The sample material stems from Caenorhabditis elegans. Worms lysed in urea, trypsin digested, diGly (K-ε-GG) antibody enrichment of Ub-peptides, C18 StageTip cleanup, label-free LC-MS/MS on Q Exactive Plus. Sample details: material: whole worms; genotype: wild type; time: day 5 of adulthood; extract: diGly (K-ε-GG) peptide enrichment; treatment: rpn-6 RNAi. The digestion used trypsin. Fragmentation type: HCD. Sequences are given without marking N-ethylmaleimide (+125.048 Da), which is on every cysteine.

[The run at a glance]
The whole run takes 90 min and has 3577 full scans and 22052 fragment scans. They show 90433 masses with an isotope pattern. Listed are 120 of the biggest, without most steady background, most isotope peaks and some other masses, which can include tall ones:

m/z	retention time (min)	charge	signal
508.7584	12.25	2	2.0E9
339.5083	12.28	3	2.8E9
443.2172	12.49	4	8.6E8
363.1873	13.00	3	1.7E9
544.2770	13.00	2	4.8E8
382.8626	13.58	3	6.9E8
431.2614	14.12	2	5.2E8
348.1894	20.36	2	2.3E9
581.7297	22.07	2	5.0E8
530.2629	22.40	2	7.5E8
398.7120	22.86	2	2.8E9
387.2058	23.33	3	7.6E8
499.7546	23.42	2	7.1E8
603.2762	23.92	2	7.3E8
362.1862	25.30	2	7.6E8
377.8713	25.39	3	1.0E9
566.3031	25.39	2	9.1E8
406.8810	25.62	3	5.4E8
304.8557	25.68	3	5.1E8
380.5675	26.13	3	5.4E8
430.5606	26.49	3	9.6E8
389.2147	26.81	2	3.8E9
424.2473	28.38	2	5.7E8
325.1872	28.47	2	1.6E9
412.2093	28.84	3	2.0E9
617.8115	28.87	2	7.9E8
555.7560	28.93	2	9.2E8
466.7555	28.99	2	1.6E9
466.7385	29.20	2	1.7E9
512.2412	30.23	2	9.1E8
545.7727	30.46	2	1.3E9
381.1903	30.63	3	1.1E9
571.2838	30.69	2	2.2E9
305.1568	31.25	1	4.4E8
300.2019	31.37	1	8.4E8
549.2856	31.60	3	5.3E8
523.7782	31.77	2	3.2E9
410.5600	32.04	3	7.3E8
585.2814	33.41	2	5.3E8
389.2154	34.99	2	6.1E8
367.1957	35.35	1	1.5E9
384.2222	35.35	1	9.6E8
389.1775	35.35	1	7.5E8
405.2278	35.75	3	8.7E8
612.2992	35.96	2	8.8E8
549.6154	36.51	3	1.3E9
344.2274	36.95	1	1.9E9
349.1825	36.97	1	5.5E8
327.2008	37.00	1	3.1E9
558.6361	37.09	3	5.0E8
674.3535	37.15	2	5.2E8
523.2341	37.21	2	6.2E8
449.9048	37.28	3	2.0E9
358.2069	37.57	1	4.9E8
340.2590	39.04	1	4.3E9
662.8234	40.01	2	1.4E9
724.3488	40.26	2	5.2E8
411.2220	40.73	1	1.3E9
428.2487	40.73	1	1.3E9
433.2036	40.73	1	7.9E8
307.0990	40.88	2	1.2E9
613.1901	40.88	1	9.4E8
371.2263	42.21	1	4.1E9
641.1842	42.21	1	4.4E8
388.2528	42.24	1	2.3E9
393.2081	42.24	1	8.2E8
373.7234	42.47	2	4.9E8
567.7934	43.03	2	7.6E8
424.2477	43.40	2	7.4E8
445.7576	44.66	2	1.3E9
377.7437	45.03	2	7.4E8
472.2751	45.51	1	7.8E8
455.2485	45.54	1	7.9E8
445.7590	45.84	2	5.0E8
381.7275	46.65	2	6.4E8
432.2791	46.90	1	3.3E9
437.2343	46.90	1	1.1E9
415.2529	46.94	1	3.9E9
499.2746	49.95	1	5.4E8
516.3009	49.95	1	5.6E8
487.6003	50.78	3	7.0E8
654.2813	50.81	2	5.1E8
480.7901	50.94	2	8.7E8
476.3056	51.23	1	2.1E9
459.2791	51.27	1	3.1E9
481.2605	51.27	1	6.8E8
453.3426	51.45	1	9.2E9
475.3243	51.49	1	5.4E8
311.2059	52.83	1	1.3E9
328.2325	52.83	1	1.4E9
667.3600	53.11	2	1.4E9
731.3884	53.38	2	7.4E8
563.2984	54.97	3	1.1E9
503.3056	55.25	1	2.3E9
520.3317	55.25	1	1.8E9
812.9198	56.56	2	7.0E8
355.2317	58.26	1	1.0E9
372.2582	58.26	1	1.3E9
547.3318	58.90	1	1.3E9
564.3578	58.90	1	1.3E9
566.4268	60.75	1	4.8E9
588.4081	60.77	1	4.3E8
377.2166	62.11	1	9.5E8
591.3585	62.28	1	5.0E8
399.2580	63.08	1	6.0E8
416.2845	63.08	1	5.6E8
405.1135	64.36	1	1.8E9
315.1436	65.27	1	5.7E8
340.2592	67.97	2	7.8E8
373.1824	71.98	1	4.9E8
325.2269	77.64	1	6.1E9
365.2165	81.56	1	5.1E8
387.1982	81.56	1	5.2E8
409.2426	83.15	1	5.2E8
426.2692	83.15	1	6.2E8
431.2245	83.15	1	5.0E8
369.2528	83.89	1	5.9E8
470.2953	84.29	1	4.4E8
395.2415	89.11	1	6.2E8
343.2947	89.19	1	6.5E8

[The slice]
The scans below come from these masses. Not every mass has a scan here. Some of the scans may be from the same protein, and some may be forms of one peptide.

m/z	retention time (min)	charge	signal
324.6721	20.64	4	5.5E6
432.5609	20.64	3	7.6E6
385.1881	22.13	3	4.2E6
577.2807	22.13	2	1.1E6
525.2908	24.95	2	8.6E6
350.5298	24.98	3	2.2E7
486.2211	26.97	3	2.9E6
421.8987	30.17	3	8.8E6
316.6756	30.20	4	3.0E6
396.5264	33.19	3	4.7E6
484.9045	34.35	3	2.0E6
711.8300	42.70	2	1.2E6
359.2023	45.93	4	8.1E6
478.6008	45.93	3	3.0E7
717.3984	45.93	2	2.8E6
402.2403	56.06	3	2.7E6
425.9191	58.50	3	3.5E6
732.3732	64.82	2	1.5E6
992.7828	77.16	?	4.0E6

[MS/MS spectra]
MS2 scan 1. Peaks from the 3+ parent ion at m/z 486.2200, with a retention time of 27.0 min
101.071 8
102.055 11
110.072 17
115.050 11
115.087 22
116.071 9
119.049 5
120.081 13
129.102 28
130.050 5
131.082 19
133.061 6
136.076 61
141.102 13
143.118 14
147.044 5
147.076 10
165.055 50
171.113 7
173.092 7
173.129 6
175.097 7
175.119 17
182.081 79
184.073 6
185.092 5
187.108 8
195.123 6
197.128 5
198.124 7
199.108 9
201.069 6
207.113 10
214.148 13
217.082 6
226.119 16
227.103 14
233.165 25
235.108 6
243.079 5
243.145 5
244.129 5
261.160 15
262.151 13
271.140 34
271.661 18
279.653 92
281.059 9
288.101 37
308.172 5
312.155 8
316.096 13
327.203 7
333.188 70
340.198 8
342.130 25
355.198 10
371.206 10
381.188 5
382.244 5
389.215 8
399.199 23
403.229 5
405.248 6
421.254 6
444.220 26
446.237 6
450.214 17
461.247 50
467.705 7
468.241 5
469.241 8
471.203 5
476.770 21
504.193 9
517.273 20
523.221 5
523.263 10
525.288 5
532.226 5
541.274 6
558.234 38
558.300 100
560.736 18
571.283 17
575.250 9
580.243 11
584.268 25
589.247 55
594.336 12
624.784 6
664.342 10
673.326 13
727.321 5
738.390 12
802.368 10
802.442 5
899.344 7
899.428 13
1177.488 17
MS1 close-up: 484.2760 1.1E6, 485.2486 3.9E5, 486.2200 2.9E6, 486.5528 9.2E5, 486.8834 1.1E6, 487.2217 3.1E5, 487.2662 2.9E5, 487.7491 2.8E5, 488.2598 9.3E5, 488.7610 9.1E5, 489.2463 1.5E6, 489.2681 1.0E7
Matches:
- SCK[+114.0429]PEDPQASR (confidence 99%)
Fragment matches: y(1) at 175.12; y(2) at 262.15; y(3) at 333.19; y(4) at 461.25; y(5) at 558.30; y(5)++ at 279.65; y(6) at 673.33; y(7) at 802.37; y(8) at 899.43; y(8)++ at 450.21; y(9)++ at 571.28; b(2) at 316.10; b(3) at 558.23; y(4)-NH3 at 444.22; y(5)-NH3 at 541.27; y(5)-NH3++ at 271.14; b(9)-H2O at 1177.49; b(9)-H2O++ at 589.25; a(2) at 288.10; internal PQ-CO at 198.12; internal PE-CO at 199.11; internal PQ at 226.12; internal PE at 227.10; internal K[+114.0429]P at 340.20; internal PED at 342.13; internal K[+114.0429]PE at 469.24; internal CK[+114.0429] at 471.20; internal K[+114.0429]PED at 584.27; Imm-Q at 101.07; Imm-E at 102.06

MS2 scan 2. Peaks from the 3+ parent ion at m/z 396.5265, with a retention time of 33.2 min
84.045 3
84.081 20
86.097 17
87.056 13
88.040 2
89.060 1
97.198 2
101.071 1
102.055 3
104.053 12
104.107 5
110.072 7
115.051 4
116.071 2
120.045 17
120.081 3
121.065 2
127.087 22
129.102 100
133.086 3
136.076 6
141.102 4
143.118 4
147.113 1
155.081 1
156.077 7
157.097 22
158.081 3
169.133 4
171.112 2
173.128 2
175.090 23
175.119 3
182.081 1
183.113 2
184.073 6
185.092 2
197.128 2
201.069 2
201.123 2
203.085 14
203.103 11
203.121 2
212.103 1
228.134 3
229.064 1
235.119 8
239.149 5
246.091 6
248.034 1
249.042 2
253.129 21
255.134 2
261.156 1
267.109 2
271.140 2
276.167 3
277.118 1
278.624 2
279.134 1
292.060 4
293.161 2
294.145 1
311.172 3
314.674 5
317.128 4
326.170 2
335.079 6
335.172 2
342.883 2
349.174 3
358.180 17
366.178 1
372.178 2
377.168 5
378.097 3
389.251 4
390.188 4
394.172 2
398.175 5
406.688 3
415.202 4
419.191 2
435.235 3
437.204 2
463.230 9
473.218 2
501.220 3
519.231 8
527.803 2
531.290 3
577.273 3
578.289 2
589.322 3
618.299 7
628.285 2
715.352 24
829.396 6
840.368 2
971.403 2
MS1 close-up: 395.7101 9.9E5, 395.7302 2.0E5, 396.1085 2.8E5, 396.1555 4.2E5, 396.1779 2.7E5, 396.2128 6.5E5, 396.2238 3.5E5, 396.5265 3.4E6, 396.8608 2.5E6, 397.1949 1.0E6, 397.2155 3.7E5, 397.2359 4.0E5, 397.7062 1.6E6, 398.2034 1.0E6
Matches:
- GVAMNPVEHPH (confidence 99%)
Fragment matches: y(1) at 156.08; y(2) at 253.13; y(3) at 390.19; y(4) at 519.23; y(5) at 618.30; y(6) at 715.35; y(6)++ at 358.18; y(7) at 829.40; y(7)++ at 415.20; b(2) at 157.10; b(3) at 228.13; b(5) at 473.22; y(2)-H2O at 235.12; y(3)-H2O at 372.18; y(4)-H2O at 501.22; y(6)-H2O++ at 349.17; y(7)-NH3++ at 406.69; a(2) at 129.10; internal VA-CO at 143.12; internal PV-CO at 169.13; internal VA at 171.11; internal AM-CO at 175.09; internal PV at 197.13; internal AM at 203.09; internal NP at 212.10; internal MN at 246.09; internal EH at 267.11; internal NPV at 311.17; internal AMN at 317.13; internal PVE at 326.17; internal VEH at 366.18; internal PVEH at 463.23; Imm-E-H2O at 84.05; Imm-N at 87.06; Imm-E at 102.06; Imm-M at 104.05; Imm-H at 110.07

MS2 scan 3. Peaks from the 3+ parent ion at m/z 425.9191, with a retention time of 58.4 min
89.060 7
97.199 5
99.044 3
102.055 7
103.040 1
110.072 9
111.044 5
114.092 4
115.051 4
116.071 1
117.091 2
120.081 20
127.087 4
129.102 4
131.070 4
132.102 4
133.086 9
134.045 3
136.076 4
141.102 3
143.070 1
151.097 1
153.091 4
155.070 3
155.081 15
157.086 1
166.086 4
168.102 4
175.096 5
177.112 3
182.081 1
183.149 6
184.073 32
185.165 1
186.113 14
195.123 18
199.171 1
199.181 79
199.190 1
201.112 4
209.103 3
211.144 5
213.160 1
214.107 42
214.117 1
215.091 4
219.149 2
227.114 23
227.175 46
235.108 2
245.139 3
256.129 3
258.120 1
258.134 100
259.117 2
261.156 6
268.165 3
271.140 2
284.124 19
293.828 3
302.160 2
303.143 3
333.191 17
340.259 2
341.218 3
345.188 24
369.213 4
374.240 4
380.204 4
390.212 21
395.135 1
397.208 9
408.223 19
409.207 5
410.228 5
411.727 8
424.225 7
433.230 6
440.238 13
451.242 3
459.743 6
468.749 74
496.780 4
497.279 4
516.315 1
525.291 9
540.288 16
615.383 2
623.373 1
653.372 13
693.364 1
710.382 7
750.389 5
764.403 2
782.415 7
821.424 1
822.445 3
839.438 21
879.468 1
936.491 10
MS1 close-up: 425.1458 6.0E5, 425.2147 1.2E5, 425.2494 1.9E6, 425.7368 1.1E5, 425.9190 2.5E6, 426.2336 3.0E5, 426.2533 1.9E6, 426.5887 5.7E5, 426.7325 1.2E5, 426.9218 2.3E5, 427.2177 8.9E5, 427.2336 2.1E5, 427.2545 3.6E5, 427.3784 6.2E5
Matches:
- LILPGELAK[+114.0429]HA (confidence 50%)
- LLLPGELAK[+114.0429]HA (confidence 50%)
Fragment matches, taking the likeliest candidate: y(2) at 227.11; y(4) at 540.29; y(5) at 653.37; y(6) at 782.42; y(7) at 839.44; y(8) at 936.49; y(8)++ at 468.75; y(9)++ at 525.29; b(2) at 227.18; b(3) at 340.26; b(6) at 623.37; y(2)-H2O at 209.10; y(3)-H2O at 451.24; y(6)-H2O at 764.40; y(7)-H2O at 821.42; y(8)-H2O++ at 459.74; b(9)-H2O++ at 516.32; a(2) at 199.18; internal LPG at 268.17; internal PGE at 284.12; internal LPGE at 397.21; internal PGELAK[+114.0429] at 710.38; Imm-E at 102.06; Imm-H at 110.07

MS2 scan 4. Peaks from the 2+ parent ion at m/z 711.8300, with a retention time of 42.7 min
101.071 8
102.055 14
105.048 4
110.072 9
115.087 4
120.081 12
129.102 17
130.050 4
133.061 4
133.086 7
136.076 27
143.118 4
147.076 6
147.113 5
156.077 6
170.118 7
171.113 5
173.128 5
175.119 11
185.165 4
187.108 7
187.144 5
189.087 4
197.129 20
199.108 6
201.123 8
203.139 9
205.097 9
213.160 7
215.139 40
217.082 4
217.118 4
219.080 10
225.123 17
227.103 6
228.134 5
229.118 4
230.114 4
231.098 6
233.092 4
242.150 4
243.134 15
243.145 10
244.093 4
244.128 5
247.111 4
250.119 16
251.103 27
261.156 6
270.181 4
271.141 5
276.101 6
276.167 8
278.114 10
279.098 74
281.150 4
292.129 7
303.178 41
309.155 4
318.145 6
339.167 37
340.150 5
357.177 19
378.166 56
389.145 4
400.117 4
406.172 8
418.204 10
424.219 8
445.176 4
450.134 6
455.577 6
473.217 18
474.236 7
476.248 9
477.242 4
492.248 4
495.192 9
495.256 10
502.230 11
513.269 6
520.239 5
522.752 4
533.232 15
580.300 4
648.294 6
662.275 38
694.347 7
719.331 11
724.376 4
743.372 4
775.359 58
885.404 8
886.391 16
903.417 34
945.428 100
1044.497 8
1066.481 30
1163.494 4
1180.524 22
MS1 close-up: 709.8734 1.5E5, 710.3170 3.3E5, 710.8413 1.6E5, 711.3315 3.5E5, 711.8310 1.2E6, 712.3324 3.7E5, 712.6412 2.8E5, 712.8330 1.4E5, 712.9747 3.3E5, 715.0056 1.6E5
Matches:
- ELNYQLEDDQR (confidence 99%)
Fragment matches: y(1) at 175.12; y(2) at 303.18; y(3) at 418.20; y(4) at 533.23; y(5) at 662.28; y(6) at 775.36; y(7) at 903.42; y(8) at 1066.48; y(9) at 1180.52; b(2) at 243.13; b(3) at 357.18; b(4) at 520.24; b(5) at 648.29; y(7)-H2O at 885.40; y(7)-NH3 at 886.39; y(9)-NH3 at 1163.49; b(2)-H2O at 225.12; b(3)-H2O at 339.17; b(3)-NH3 at 340.15; b(4)-H2O at 502.23; b(6)-H2O at 743.37; a(1) at 102.06; a(2) at 215.14; a(4) at 492.25; internal NYQ at 406.17; Imm-Q at 101.07; Imm-Y at 136.08

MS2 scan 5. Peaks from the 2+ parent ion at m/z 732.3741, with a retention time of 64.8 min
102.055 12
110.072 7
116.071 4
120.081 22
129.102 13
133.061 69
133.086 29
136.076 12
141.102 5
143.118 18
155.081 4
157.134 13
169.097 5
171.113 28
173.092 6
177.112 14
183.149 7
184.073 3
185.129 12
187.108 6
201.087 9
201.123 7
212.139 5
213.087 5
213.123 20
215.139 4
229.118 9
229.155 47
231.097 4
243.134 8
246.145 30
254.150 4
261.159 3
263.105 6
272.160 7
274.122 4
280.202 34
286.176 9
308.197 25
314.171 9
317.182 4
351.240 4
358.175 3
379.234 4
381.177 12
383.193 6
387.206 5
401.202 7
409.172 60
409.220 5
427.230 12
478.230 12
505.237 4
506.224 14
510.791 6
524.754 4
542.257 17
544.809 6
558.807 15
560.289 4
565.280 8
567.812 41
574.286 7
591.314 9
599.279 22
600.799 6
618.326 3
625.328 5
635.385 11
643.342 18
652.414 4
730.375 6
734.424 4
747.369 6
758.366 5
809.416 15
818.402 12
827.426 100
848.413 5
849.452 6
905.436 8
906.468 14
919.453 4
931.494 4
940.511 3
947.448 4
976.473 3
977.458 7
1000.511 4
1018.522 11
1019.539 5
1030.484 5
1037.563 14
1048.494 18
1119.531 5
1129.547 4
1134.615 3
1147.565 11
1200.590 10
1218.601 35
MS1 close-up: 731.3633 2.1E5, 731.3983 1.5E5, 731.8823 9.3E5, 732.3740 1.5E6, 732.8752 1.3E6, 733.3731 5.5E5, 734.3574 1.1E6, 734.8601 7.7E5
Matches:
- VATEK[+114.0429]DFLEAIN (confidence 99%)
Fragment matches: y(1) at 133.06; y(2) at 246.15; y(3) at 317.18; b(2) at 171.11; b(3) at 272.16; b(4) at 401.20; b(5) at 643.34; b(6) at 758.37; b(7) at 905.44; b(8) at 1018.52; b(9) at 1147.57; b(9)++ at 574.29; b(10) at 1218.60; y(2)-NH3 at 229.12; b(3)-H2O at 254.15; b(4)-H2O at 383.19; b(5)-H2O at 625.33; b(8)-H2O at 1000.51; b(9)-H2O at 1129.55; b(9)-H2O++ at 565.28; b(10)-H2O at 1200.59; b(10)-H2O++ at 600.80; a(2) at 143.12; a(6) at 730.38; internal LEA at 314.17; internal K[+114.0429]DF at 505.24; internal K[+114.0429]DFL at 618.33; Imm-E at 102.06; Imm-F at 120.08

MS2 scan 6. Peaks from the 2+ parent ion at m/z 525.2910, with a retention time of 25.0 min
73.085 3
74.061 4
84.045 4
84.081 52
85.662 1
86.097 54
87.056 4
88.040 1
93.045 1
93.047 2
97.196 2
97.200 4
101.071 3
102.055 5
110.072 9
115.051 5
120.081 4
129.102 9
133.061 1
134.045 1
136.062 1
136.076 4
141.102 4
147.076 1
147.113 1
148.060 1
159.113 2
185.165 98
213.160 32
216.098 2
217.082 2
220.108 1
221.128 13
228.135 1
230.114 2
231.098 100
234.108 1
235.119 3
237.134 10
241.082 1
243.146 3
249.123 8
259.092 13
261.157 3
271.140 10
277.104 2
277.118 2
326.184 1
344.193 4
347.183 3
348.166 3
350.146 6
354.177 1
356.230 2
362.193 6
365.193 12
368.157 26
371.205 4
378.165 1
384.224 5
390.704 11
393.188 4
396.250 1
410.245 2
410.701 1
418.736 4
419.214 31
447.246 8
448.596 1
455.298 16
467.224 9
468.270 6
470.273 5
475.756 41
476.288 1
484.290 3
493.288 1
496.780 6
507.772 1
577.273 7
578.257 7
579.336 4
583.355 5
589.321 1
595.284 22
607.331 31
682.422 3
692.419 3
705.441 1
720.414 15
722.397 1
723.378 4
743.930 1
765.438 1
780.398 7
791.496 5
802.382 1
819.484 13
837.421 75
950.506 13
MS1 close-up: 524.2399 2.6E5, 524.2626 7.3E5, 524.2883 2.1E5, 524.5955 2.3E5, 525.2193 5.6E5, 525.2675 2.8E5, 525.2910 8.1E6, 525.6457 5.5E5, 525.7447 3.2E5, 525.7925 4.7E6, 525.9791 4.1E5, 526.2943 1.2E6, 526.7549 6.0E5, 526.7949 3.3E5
Matches:
- VLK[+114.0429]QVHPD (confidence 99%)
Fragment matches: y(1) at 134.05; y(2) at 231.10; y(3) at 368.16; y(4) at 467.22; y(5) at 595.28; y(6) at 837.42; y(6)++ at 419.21; y(7) at 950.51; y(7)++ at 475.76; b(2) at 213.16; b(3) at 455.30; b(4) at 583.36; b(5) at 682.42; b(6) at 819.48; b(6)++ at 410.25; y(3)-H2O at 350.15; y(5)-H2O at 577.27; y(5)-NH3 at 578.26; y(6)-NH3++ at 410.70; a(2) at 185.17; internal QV at 228.14; internal HP at 235.12; internal VH at 237.13; internal LK[+114.0429] at 356.23; internal QVH at 365.19; internal K[+114.0429]Q at 371.21; internal K[+114.0429]QV at 470.27; internal LK[+114.0429]Q at 484.29; internal K[+114.0429]QVH at 607.33; Imm-Q-NH3 at 84.05; Imm-L/I at 86.10; Imm-D at 88.04; Imm-Q at 101.07; Imm-H at 110.07

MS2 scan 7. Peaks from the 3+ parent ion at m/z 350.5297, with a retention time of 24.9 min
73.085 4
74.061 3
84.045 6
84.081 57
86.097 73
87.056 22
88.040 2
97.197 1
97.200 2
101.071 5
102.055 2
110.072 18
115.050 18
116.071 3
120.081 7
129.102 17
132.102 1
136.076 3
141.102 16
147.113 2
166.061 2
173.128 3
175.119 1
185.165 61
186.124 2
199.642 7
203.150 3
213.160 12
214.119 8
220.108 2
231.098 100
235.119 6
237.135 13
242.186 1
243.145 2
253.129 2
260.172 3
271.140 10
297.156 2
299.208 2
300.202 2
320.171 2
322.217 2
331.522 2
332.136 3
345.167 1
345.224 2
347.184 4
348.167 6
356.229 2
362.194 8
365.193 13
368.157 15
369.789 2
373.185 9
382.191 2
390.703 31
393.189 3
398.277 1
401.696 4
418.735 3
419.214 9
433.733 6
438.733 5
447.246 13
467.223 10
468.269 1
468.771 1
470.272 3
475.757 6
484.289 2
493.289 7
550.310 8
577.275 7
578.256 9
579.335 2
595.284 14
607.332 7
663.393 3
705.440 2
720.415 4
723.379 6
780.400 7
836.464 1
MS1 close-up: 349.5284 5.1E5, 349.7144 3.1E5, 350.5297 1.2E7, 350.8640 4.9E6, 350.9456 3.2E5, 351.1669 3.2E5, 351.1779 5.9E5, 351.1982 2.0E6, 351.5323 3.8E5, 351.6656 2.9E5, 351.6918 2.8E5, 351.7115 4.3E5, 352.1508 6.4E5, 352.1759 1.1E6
Same neutral mass as scan 6, at another charge and at about the same time. Recurring here: that scan's b(2), y(2), y(3), y(4), y(5), y(6)++ and y(7)++.
Matches:
- VLK[+114.0429]QVHPD (confidence 99%)
Fragment matches: y(2) at 231.10; y(3) at 368.16; y(4) at 467.22; y(5) at 595.28; y(6)++ at 419.21; y(7)++ at 475.76; b(2) at 213.16; y(5)-H2O at 577.28; y(5)-NH3 at 578.26; a(2) at 185.17; internal HP at 235.12; internal VH at 237.14; internal LK[+114.0429] at 356.23; internal QVH at 365.19; internal K[+114.0429]QV at 470.27; internal LK[+114.0429]Q at 484.29; internal K[+114.0429]QVH at 607.33; Imm-Q-NH3 at 84.05; Imm-L/I at 86.10; Imm-D at 88.04; Imm-Q at 101.07; Imm-H at 110.07

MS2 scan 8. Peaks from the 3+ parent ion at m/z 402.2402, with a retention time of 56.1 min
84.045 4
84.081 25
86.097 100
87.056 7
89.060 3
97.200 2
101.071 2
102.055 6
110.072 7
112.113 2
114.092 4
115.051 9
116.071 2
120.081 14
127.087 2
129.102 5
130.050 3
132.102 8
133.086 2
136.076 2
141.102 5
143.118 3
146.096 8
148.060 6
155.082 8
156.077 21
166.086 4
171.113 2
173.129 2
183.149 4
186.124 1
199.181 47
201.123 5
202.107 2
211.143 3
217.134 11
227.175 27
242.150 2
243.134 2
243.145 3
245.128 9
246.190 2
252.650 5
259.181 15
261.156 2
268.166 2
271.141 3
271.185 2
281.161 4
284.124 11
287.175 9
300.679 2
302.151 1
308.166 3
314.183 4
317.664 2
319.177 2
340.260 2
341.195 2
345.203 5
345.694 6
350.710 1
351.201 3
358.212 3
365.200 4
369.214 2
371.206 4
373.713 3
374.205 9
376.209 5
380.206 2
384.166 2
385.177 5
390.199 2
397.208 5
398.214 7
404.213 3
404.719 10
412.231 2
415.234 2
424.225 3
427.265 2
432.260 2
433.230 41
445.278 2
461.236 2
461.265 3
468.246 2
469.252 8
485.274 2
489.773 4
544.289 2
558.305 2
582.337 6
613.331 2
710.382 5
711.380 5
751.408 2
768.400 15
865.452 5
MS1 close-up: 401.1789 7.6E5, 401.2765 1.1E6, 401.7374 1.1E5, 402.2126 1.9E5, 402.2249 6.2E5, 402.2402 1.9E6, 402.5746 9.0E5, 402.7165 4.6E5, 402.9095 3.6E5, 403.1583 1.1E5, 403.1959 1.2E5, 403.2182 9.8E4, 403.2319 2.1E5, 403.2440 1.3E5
Matches:
- LILPGELAK[+114.0429]H (confidence 50%)
- LLLPGELAK[+114.0429]H (confidence 50%)
Fragment matches, taking the likeliest candidate: y(1) at 156.08; y(2) at 398.21; y(3) at 469.25; y(4) at 582.34; y(5) at 711.38; y(6) at 768.40; y(7) at 865.45; y(7)++ at 433.23; y(8)++ at 489.77; b(2) at 227.18; b(3) at 340.26; y(2)-H2O at 380.21; y(7)-H2O++ at 424.23; a(2) at 199.18; internal PG-CO at 127.09; internal PG at 155.08; internal LP-CO at 183.15; internal LP at 211.14; internal EL at 243.13; internal LPG at 268.17; internal PGE at 284.12; internal AK[+114.0429] at 314.18; internal LPGE at 397.21; internal LAK[+114.0429] at 427.27; internal PGELA at 468.25; internal PGELAK[+114.0429] at 710.38; Imm-E-H2O at 84.05; Imm-L/I at 86.10; Imm-E at 102.06; Imm-H at 110.07

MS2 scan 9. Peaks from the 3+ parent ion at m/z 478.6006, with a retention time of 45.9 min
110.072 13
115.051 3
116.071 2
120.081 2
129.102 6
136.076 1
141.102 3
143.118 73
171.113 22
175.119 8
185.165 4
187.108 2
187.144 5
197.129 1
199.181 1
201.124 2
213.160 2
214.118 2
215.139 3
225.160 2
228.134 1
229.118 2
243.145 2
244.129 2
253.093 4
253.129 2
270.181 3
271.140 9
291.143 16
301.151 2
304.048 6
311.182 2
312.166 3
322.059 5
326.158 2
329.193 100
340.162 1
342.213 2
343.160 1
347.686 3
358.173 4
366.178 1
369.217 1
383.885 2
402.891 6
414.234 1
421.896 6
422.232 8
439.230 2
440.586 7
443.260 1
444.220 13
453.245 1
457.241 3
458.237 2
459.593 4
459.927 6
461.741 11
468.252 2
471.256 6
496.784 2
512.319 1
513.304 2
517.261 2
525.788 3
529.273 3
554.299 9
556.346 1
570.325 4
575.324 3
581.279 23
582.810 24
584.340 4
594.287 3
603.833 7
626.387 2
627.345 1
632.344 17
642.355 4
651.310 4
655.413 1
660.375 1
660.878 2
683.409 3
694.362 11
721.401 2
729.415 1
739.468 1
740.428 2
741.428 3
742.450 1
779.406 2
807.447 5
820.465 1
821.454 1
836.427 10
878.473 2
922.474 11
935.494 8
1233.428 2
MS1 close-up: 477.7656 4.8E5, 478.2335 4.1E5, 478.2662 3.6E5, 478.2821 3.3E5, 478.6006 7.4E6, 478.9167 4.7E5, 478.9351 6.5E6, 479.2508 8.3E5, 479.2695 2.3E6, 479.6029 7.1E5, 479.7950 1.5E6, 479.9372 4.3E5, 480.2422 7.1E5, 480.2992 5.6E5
Matches:
- GLVK[+114.0429]DIIHDPGR (confidence 50%)
- GIVK[+114.0429]DIIHDPGR (confidence 50%)
Fragment matches, taking the likeliest candidate: y(1) at 175.12; y(3) at 329.19; y(4) at 444.22; y(5) at 581.28; y(5)++ at 291.14; y(6) at 694.36; y(6)++ at 347.69; y(7) at 807.45; y(8) at 922.47; y(8)++ at 461.74; y(9)++ at 582.81; y(10)++ at 632.34; y(10)+++ at 421.90; y(11)+++ at 459.59; b(2) at 171.11; b(3) at 270.18; b(4) at 512.32; b(5) at 627.35; b(6) at 740.43; y(3)-H2O at 311.18; y(3)-NH3 at 312.17; a(2) at 143.12; internal LV-CO at 185.17; internal DI-CO at 201.12; internal LV at 213.16; internal DI at 229.12; internal HD at 253.09; internal VK[+114.0429] at 342.21; internal K[+114.0429]D at 358.17; internal IHD at 366.18; internal VK[+114.0429]D at 457.24; internal K[+114.0429]DI at 471.26; internal LVK[+114.0429]D at 570.33; internal K[+114.0429]DII at 584.34; Imm-H at 110.07; y(10)+++ M+1 at 422.23; y(11)+++ M+1 at 459.93

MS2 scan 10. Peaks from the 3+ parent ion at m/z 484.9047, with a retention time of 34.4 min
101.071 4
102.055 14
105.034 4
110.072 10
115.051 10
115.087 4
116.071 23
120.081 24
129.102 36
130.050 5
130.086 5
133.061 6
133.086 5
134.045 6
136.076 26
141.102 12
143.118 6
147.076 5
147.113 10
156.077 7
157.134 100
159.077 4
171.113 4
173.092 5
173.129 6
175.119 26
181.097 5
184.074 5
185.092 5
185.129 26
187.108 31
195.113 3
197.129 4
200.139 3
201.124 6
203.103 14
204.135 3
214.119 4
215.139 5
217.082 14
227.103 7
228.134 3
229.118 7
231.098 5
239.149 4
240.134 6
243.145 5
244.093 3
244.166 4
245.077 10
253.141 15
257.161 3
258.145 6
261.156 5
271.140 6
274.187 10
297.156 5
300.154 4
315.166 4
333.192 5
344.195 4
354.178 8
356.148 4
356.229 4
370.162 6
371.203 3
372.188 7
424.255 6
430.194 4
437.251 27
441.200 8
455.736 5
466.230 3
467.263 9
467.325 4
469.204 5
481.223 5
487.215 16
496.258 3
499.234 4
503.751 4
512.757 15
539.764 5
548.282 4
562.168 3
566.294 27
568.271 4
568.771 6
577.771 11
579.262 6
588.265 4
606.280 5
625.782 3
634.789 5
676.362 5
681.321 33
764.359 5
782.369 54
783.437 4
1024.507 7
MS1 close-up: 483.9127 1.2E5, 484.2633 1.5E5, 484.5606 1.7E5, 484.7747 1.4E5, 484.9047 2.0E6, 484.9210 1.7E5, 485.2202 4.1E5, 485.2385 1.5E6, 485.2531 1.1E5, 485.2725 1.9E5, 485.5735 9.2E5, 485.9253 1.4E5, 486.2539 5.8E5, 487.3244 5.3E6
Matches:
- ALDEK[+114.0429]TDEYVR (confidence 99%)
Fragment matches: y(1) at 175.12; y(2) at 274.19; y(3) at 437.25; y(4) at 566.29; y(5) at 681.32; y(6) at 782.37; y(7) at 1024.51; y(7)++ at 512.76; y(9)++ at 634.79; b(2) at 185.13; b(3) at 300.15; y(2)-NH3 at 257.16; y(4)-H2O at 548.28; y(6)-H2O at 764.36; y(7)-H2O++ at 503.75; y(8)-H2O++ at 568.27; y(8)-NH3++ at 568.77; y(9)-H2O++ at 625.78; a(2) at 157.13; internal LD-CO at 201.12; internal TD at 217.08; internal LD at 229.12; internal DE at 245.08; internal K[+114.0429]T at 344.20; internal EK[+114.0429]-H2O at 354.18; internal EK[+114.0429] at 372.19; internal DEK[+114.0429]-H2O at 469.20; internal DEK[+114.0429] at 487.22; internal DEK[+114.0429]T at 588.27; Imm-E at 102.06; Imm-Y at 136.08

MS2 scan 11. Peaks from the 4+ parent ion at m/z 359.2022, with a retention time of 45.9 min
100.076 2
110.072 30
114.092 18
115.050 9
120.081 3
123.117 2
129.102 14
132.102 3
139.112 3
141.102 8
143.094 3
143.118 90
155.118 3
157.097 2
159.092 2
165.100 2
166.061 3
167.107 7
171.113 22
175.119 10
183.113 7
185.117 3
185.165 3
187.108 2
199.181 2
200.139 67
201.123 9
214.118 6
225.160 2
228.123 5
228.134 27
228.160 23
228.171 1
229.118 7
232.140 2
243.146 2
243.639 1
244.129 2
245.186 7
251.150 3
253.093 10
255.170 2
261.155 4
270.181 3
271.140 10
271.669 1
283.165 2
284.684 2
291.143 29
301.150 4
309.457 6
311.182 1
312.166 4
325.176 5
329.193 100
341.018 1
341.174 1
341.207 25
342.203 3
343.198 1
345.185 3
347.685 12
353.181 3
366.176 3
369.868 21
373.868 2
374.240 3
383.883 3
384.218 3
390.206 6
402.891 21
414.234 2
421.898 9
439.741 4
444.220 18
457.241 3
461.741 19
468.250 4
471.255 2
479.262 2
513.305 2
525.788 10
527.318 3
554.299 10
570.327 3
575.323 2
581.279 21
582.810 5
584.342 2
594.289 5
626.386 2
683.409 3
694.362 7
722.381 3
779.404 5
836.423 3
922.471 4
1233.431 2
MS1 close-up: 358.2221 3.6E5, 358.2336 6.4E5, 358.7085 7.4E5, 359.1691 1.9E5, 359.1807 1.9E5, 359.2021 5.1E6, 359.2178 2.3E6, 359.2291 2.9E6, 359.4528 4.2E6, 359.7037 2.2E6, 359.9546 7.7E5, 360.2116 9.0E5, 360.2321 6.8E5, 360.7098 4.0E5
Matches:
- GLVK[+114.0429]DIIHDPGR (confidence 50%)
- GIVK[+114.0429]DIIHDPGR (confidence 50%)
Fragment matches, taking the likeliest candidate: y(1) at 175.12; y(2) at 232.14; y(3) at 329.19; y(3)++ at 165.10; y(4) at 444.22; y(5) at 581.28; y(5)++ at 291.14; y(6) at 694.36; y(6)++ at 347.69; y(8) at 922.47; y(8)++ at 461.74; y(9)++ at 582.81; y(10)+++ at 421.90; b(2) at 171.11; b(3) at 270.18; y(3)-H2O at 311.18; y(3)-NH3 at 312.17; a(2) at 143.12; internal DI-CO at 201.12; internal DI at 229.12; internal IH at 251.15; internal HD at 253.09; internal DII at 342.20; internal IHD at 366.18; internal VK[+114.0429]D at 457.24; internal K[+114.0429]DI at 471.26; internal DIIH at 479.26; internal LVK[+114.0429]D at 570.33; internal K[+114.0429]DII at 584.34; Imm-H at 110.07

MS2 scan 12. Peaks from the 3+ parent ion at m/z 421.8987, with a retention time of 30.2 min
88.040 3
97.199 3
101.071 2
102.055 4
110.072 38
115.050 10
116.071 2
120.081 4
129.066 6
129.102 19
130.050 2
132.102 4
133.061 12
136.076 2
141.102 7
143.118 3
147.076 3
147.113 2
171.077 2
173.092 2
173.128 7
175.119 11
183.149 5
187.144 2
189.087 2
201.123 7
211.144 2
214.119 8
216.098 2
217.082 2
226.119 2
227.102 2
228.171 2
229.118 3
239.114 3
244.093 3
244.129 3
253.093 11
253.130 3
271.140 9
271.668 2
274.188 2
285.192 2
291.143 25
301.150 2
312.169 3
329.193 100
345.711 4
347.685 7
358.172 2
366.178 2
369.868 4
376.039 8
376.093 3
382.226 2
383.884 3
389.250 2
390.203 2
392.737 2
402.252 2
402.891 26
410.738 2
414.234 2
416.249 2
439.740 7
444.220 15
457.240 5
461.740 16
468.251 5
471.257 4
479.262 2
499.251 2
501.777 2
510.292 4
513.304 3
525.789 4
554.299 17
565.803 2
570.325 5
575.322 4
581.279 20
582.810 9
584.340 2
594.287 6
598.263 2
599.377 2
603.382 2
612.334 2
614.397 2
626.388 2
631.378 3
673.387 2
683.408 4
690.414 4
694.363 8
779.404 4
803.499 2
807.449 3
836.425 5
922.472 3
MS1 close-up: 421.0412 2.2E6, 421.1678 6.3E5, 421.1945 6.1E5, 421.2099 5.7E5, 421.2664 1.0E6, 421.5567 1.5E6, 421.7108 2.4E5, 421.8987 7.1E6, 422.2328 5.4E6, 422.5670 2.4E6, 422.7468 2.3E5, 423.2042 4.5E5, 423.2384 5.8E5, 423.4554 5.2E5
Matches:
- VK[+114.0429]DIIHDPGR (confidence 99%)
Fragment matches: y(1) at 175.12; y(3) at 329.19; y(4) at 444.22; y(5) at 581.28; y(5)++ at 291.14; y(6) at 694.36; y(6)++ at 347.69; y(7) at 807.45; y(8) at 922.47; y(8)++ at 461.74; y(9)++ at 582.81; b(3) at 457.24; b(4) at 570.33; b(5) at 683.41; b(6)++ at 410.74; b(7)++ at 468.25; y(3)-NH3 at 312.17; internal DI-CO at 201.12; internal DI at 229.12; internal HD at 253.09; internal K[+114.0429]D at 358.17; internal IHD at 366.18; internal K[+114.0429]DI at 471.26; internal DIIH at 479.26; internal K[+114.0429]DII at 584.34; Imm-D at 88.04; Imm-H at 110.07

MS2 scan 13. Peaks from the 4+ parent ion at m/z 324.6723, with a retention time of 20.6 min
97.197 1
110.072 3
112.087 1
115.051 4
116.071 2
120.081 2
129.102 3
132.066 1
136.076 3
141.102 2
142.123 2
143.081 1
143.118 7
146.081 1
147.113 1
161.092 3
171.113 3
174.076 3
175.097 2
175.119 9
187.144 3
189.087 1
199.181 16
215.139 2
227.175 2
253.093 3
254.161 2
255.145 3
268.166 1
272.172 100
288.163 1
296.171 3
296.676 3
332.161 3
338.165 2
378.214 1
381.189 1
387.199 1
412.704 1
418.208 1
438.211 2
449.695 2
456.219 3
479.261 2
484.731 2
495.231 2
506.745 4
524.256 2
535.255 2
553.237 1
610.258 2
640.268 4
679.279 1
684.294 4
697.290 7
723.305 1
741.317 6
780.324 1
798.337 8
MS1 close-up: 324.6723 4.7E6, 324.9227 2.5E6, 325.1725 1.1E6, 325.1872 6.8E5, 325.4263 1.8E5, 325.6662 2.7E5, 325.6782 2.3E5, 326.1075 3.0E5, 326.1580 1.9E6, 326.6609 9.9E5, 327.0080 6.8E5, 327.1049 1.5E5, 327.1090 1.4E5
Matches:
- IITSDK[+114.0429]HDPR (confidence 99%)
Fragment matches: y(1) at 175.12; y(2) at 272.17; y(3) at 387.20; y(4) at 524.26; y(7)++ at 484.73; y(8)++ at 535.26; b(2) at 227.18; y(2)-H2O at 254.16; y(2)-NH3 at 255.15; a(2) at 199.18; internal TS-CO at 161.09; internal IT-CO at 187.14; internal TS at 189.09; internal IT at 215.14; internal HD at 253.09; internal DK[+114.0429]H at 495.23; internal DK[+114.0429]HD at 610.26; Imm-H at 110.07; Imm-R-NH3 at 112.09

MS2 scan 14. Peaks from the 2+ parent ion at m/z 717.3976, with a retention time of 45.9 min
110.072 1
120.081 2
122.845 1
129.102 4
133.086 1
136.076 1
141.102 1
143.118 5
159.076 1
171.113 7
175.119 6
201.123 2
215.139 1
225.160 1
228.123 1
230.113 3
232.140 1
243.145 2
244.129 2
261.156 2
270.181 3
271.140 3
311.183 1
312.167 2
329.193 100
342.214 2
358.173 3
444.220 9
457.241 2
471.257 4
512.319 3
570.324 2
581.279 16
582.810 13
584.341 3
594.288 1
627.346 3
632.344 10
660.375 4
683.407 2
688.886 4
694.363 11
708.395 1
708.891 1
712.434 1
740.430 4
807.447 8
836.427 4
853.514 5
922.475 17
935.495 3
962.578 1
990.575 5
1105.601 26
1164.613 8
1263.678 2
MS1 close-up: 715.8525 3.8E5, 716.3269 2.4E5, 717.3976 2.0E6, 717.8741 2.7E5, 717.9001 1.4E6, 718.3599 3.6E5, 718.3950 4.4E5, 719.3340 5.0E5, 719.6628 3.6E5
Matches:
- GLVK[+114.0429]DIIHDPGR (confidence 50%)
- GIVK[+114.0429]DIIHDPGR (confidence 50%)
Fragment matches, taking the likeliest candidate: y(1) at 175.12; y(2) at 232.14; y(3) at 329.19; y(4) at 444.22; y(5) at 581.28; y(6) at 694.36; y(7) at 807.45; y(8) at 922.48; y(9) at 1164.61; y(9)++ at 582.81; y(10) at 1263.68; y(10)++ at 632.34; y(11)++ at 688.89; b(2) at 171.11; b(3) at 270.18; b(4) at 512.32; b(5) at 627.35; b(6) at 740.43; b(7) at 853.51; b(8) at 990.58; b(9) at 1105.60; y(3)-H2O at 311.18; y(3)-NH3 at 312.17; a(2) at 143.12; a(6) at 712.43; a(8) at 962.58; prec-H2O++ at 708.40; internal VK[+114.0429] at 342.21; internal K[+114.0429]D at 358.17; internal VK[+114.0429]D at 457.24; internal K[+114.0429]DI at 471.26; internal LVK[+114.0429]D at 570.32; internal K[+114.0429]DII at 584.34; Imm-H at 110.07; prec-H2O++ M+1 at 708.89

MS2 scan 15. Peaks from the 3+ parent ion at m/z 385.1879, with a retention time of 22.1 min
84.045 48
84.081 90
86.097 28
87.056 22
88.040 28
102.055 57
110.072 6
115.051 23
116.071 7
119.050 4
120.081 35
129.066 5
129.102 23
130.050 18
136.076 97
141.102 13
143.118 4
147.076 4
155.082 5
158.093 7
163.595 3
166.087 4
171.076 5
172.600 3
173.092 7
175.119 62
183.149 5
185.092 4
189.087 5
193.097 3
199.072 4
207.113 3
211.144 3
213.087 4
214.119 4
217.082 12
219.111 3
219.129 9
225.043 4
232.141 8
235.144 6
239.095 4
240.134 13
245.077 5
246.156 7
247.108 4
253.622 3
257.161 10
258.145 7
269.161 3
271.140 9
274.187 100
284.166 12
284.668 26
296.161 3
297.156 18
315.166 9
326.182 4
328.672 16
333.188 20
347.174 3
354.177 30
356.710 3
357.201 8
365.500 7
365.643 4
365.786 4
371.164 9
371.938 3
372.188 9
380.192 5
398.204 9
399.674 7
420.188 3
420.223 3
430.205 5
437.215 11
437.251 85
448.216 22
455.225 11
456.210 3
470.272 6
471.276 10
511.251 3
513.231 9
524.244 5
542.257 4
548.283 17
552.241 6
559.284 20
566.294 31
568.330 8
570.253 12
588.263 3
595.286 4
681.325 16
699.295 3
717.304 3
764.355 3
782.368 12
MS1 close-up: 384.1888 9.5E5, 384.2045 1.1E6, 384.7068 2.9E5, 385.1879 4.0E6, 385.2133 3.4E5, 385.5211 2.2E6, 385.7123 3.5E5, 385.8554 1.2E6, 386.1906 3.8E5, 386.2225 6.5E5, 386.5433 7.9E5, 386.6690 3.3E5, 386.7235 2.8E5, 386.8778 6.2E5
Against scan 10, the neutral mass is about 299.15 Da lighter. Recurring here: that scan's y(1), y(2), y(3), y(4), y(5) and y(6).
Matches:
- EK[+114.0429]TDEYVR (confidence 99%)
Fragment matches: y(1) at 175.12; y(2) at 274.19; y(3) at 437.25; y(3)++ at 219.13; y(4) at 566.29; y(5) at 681.33; y(6) at 782.37; b(2) at 372.19; b(4) at 588.26; b(5) at 717.30; y(1)-NH3 at 158.09; y(2)-NH3 at 257.16; y(3)-NH3 at 420.22; y(4)-H2O at 548.28; y(6)-H2O at 764.36; b(2)-H2O at 354.18; b(3)-H2O at 455.23; b(3)-NH3 at 456.21; b(4)-H2O at 570.25; b(5)-H2O at 699.30; a(1) at 102.06; internal TD-CO at 189.09; internal TD-H2O at 199.07; internal TD at 217.08; internal DE at 245.08; Imm-E-H2O at 84.05; Imm-D at 88.04; Imm-Y at 136.08

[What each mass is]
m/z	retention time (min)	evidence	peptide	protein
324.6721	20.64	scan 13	IITSDK[+114.0429]HDPR	rpt-1
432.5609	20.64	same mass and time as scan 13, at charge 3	IITSDK[+114.0429]HDPR	rpt-1
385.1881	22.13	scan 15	EK[+114.0429]TDEYVR	maph-1.3
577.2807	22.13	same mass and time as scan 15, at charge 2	EK[+114.0429]TDEYVR	maph-1.3
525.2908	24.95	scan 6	VLK[+114.0429]QVHPD	his-41 (or a close relative)
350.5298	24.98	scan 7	VLK[+114.0429]QVHPD	his-41 (or a close relative)
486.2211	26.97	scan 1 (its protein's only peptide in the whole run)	SCK[+114.0429]PEDPQASR	pitr-1 (rests on one peptide)
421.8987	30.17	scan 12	VK[+114.0429]DIIHDPGR	rpl-8
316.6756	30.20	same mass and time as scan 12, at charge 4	VK[+114.0429]DIIHDPGR	rpl-8
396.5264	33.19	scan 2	GVAMNPVEHPH	rpl-8
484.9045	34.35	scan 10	ALDEK[+114.0429]TDEYVR	maph-1.3
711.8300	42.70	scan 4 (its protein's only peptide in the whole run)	ELNYQLEDDQR	ifa-1 (rests on one peptide)
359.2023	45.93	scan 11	GLVK[+114.0429]DIIHDPGR (I or L uncertain)	rpl-8
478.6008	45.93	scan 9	GLVK[+114.0429]DIIHDPGR (I or L uncertain)	rpl-8
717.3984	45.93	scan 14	GLVK[+114.0429]DIIHDPGR (I or L uncertain)	rpl-8
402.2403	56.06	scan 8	LILPGELAK[+114.0429]H (I or L uncertain)	his-41 (or a close relative)
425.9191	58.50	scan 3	LILPGELAK[+114.0429]HA (I or L uncertain)	his-41 (or a close relative)
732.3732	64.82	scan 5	VATEK[+114.0429]DFLEAIN	rpt-1
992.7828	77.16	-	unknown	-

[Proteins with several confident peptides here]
- Scans 2, 9, 11, 12 and 14: 3 peptides of Large ribosomal subunit protein uL2 (rpl-8, Q9XVF7). These scans cover residues 43-54 and 201-211 of its 260 residues.
- Scans 3, 6, 7 and 8: 3 peptides of Probable histone H2B 3 (his-41, Q27484). These scans cover residues 42-49 and 98-108 of its 123 residues. Each could also come from a close relative.
- Scans 5 and 13: 2 peptides of 26S proteasome regulatory subunit 7 (rpt-1, Q18787). These scans cover residues 103-112 and 405-416 of its 435 residues.
- Scans 10 and 15: 2 peptides of Microtubule-associated protein futsch (maph-1.3, Q18494). These scans cover residues 626-636 of its 874 residues.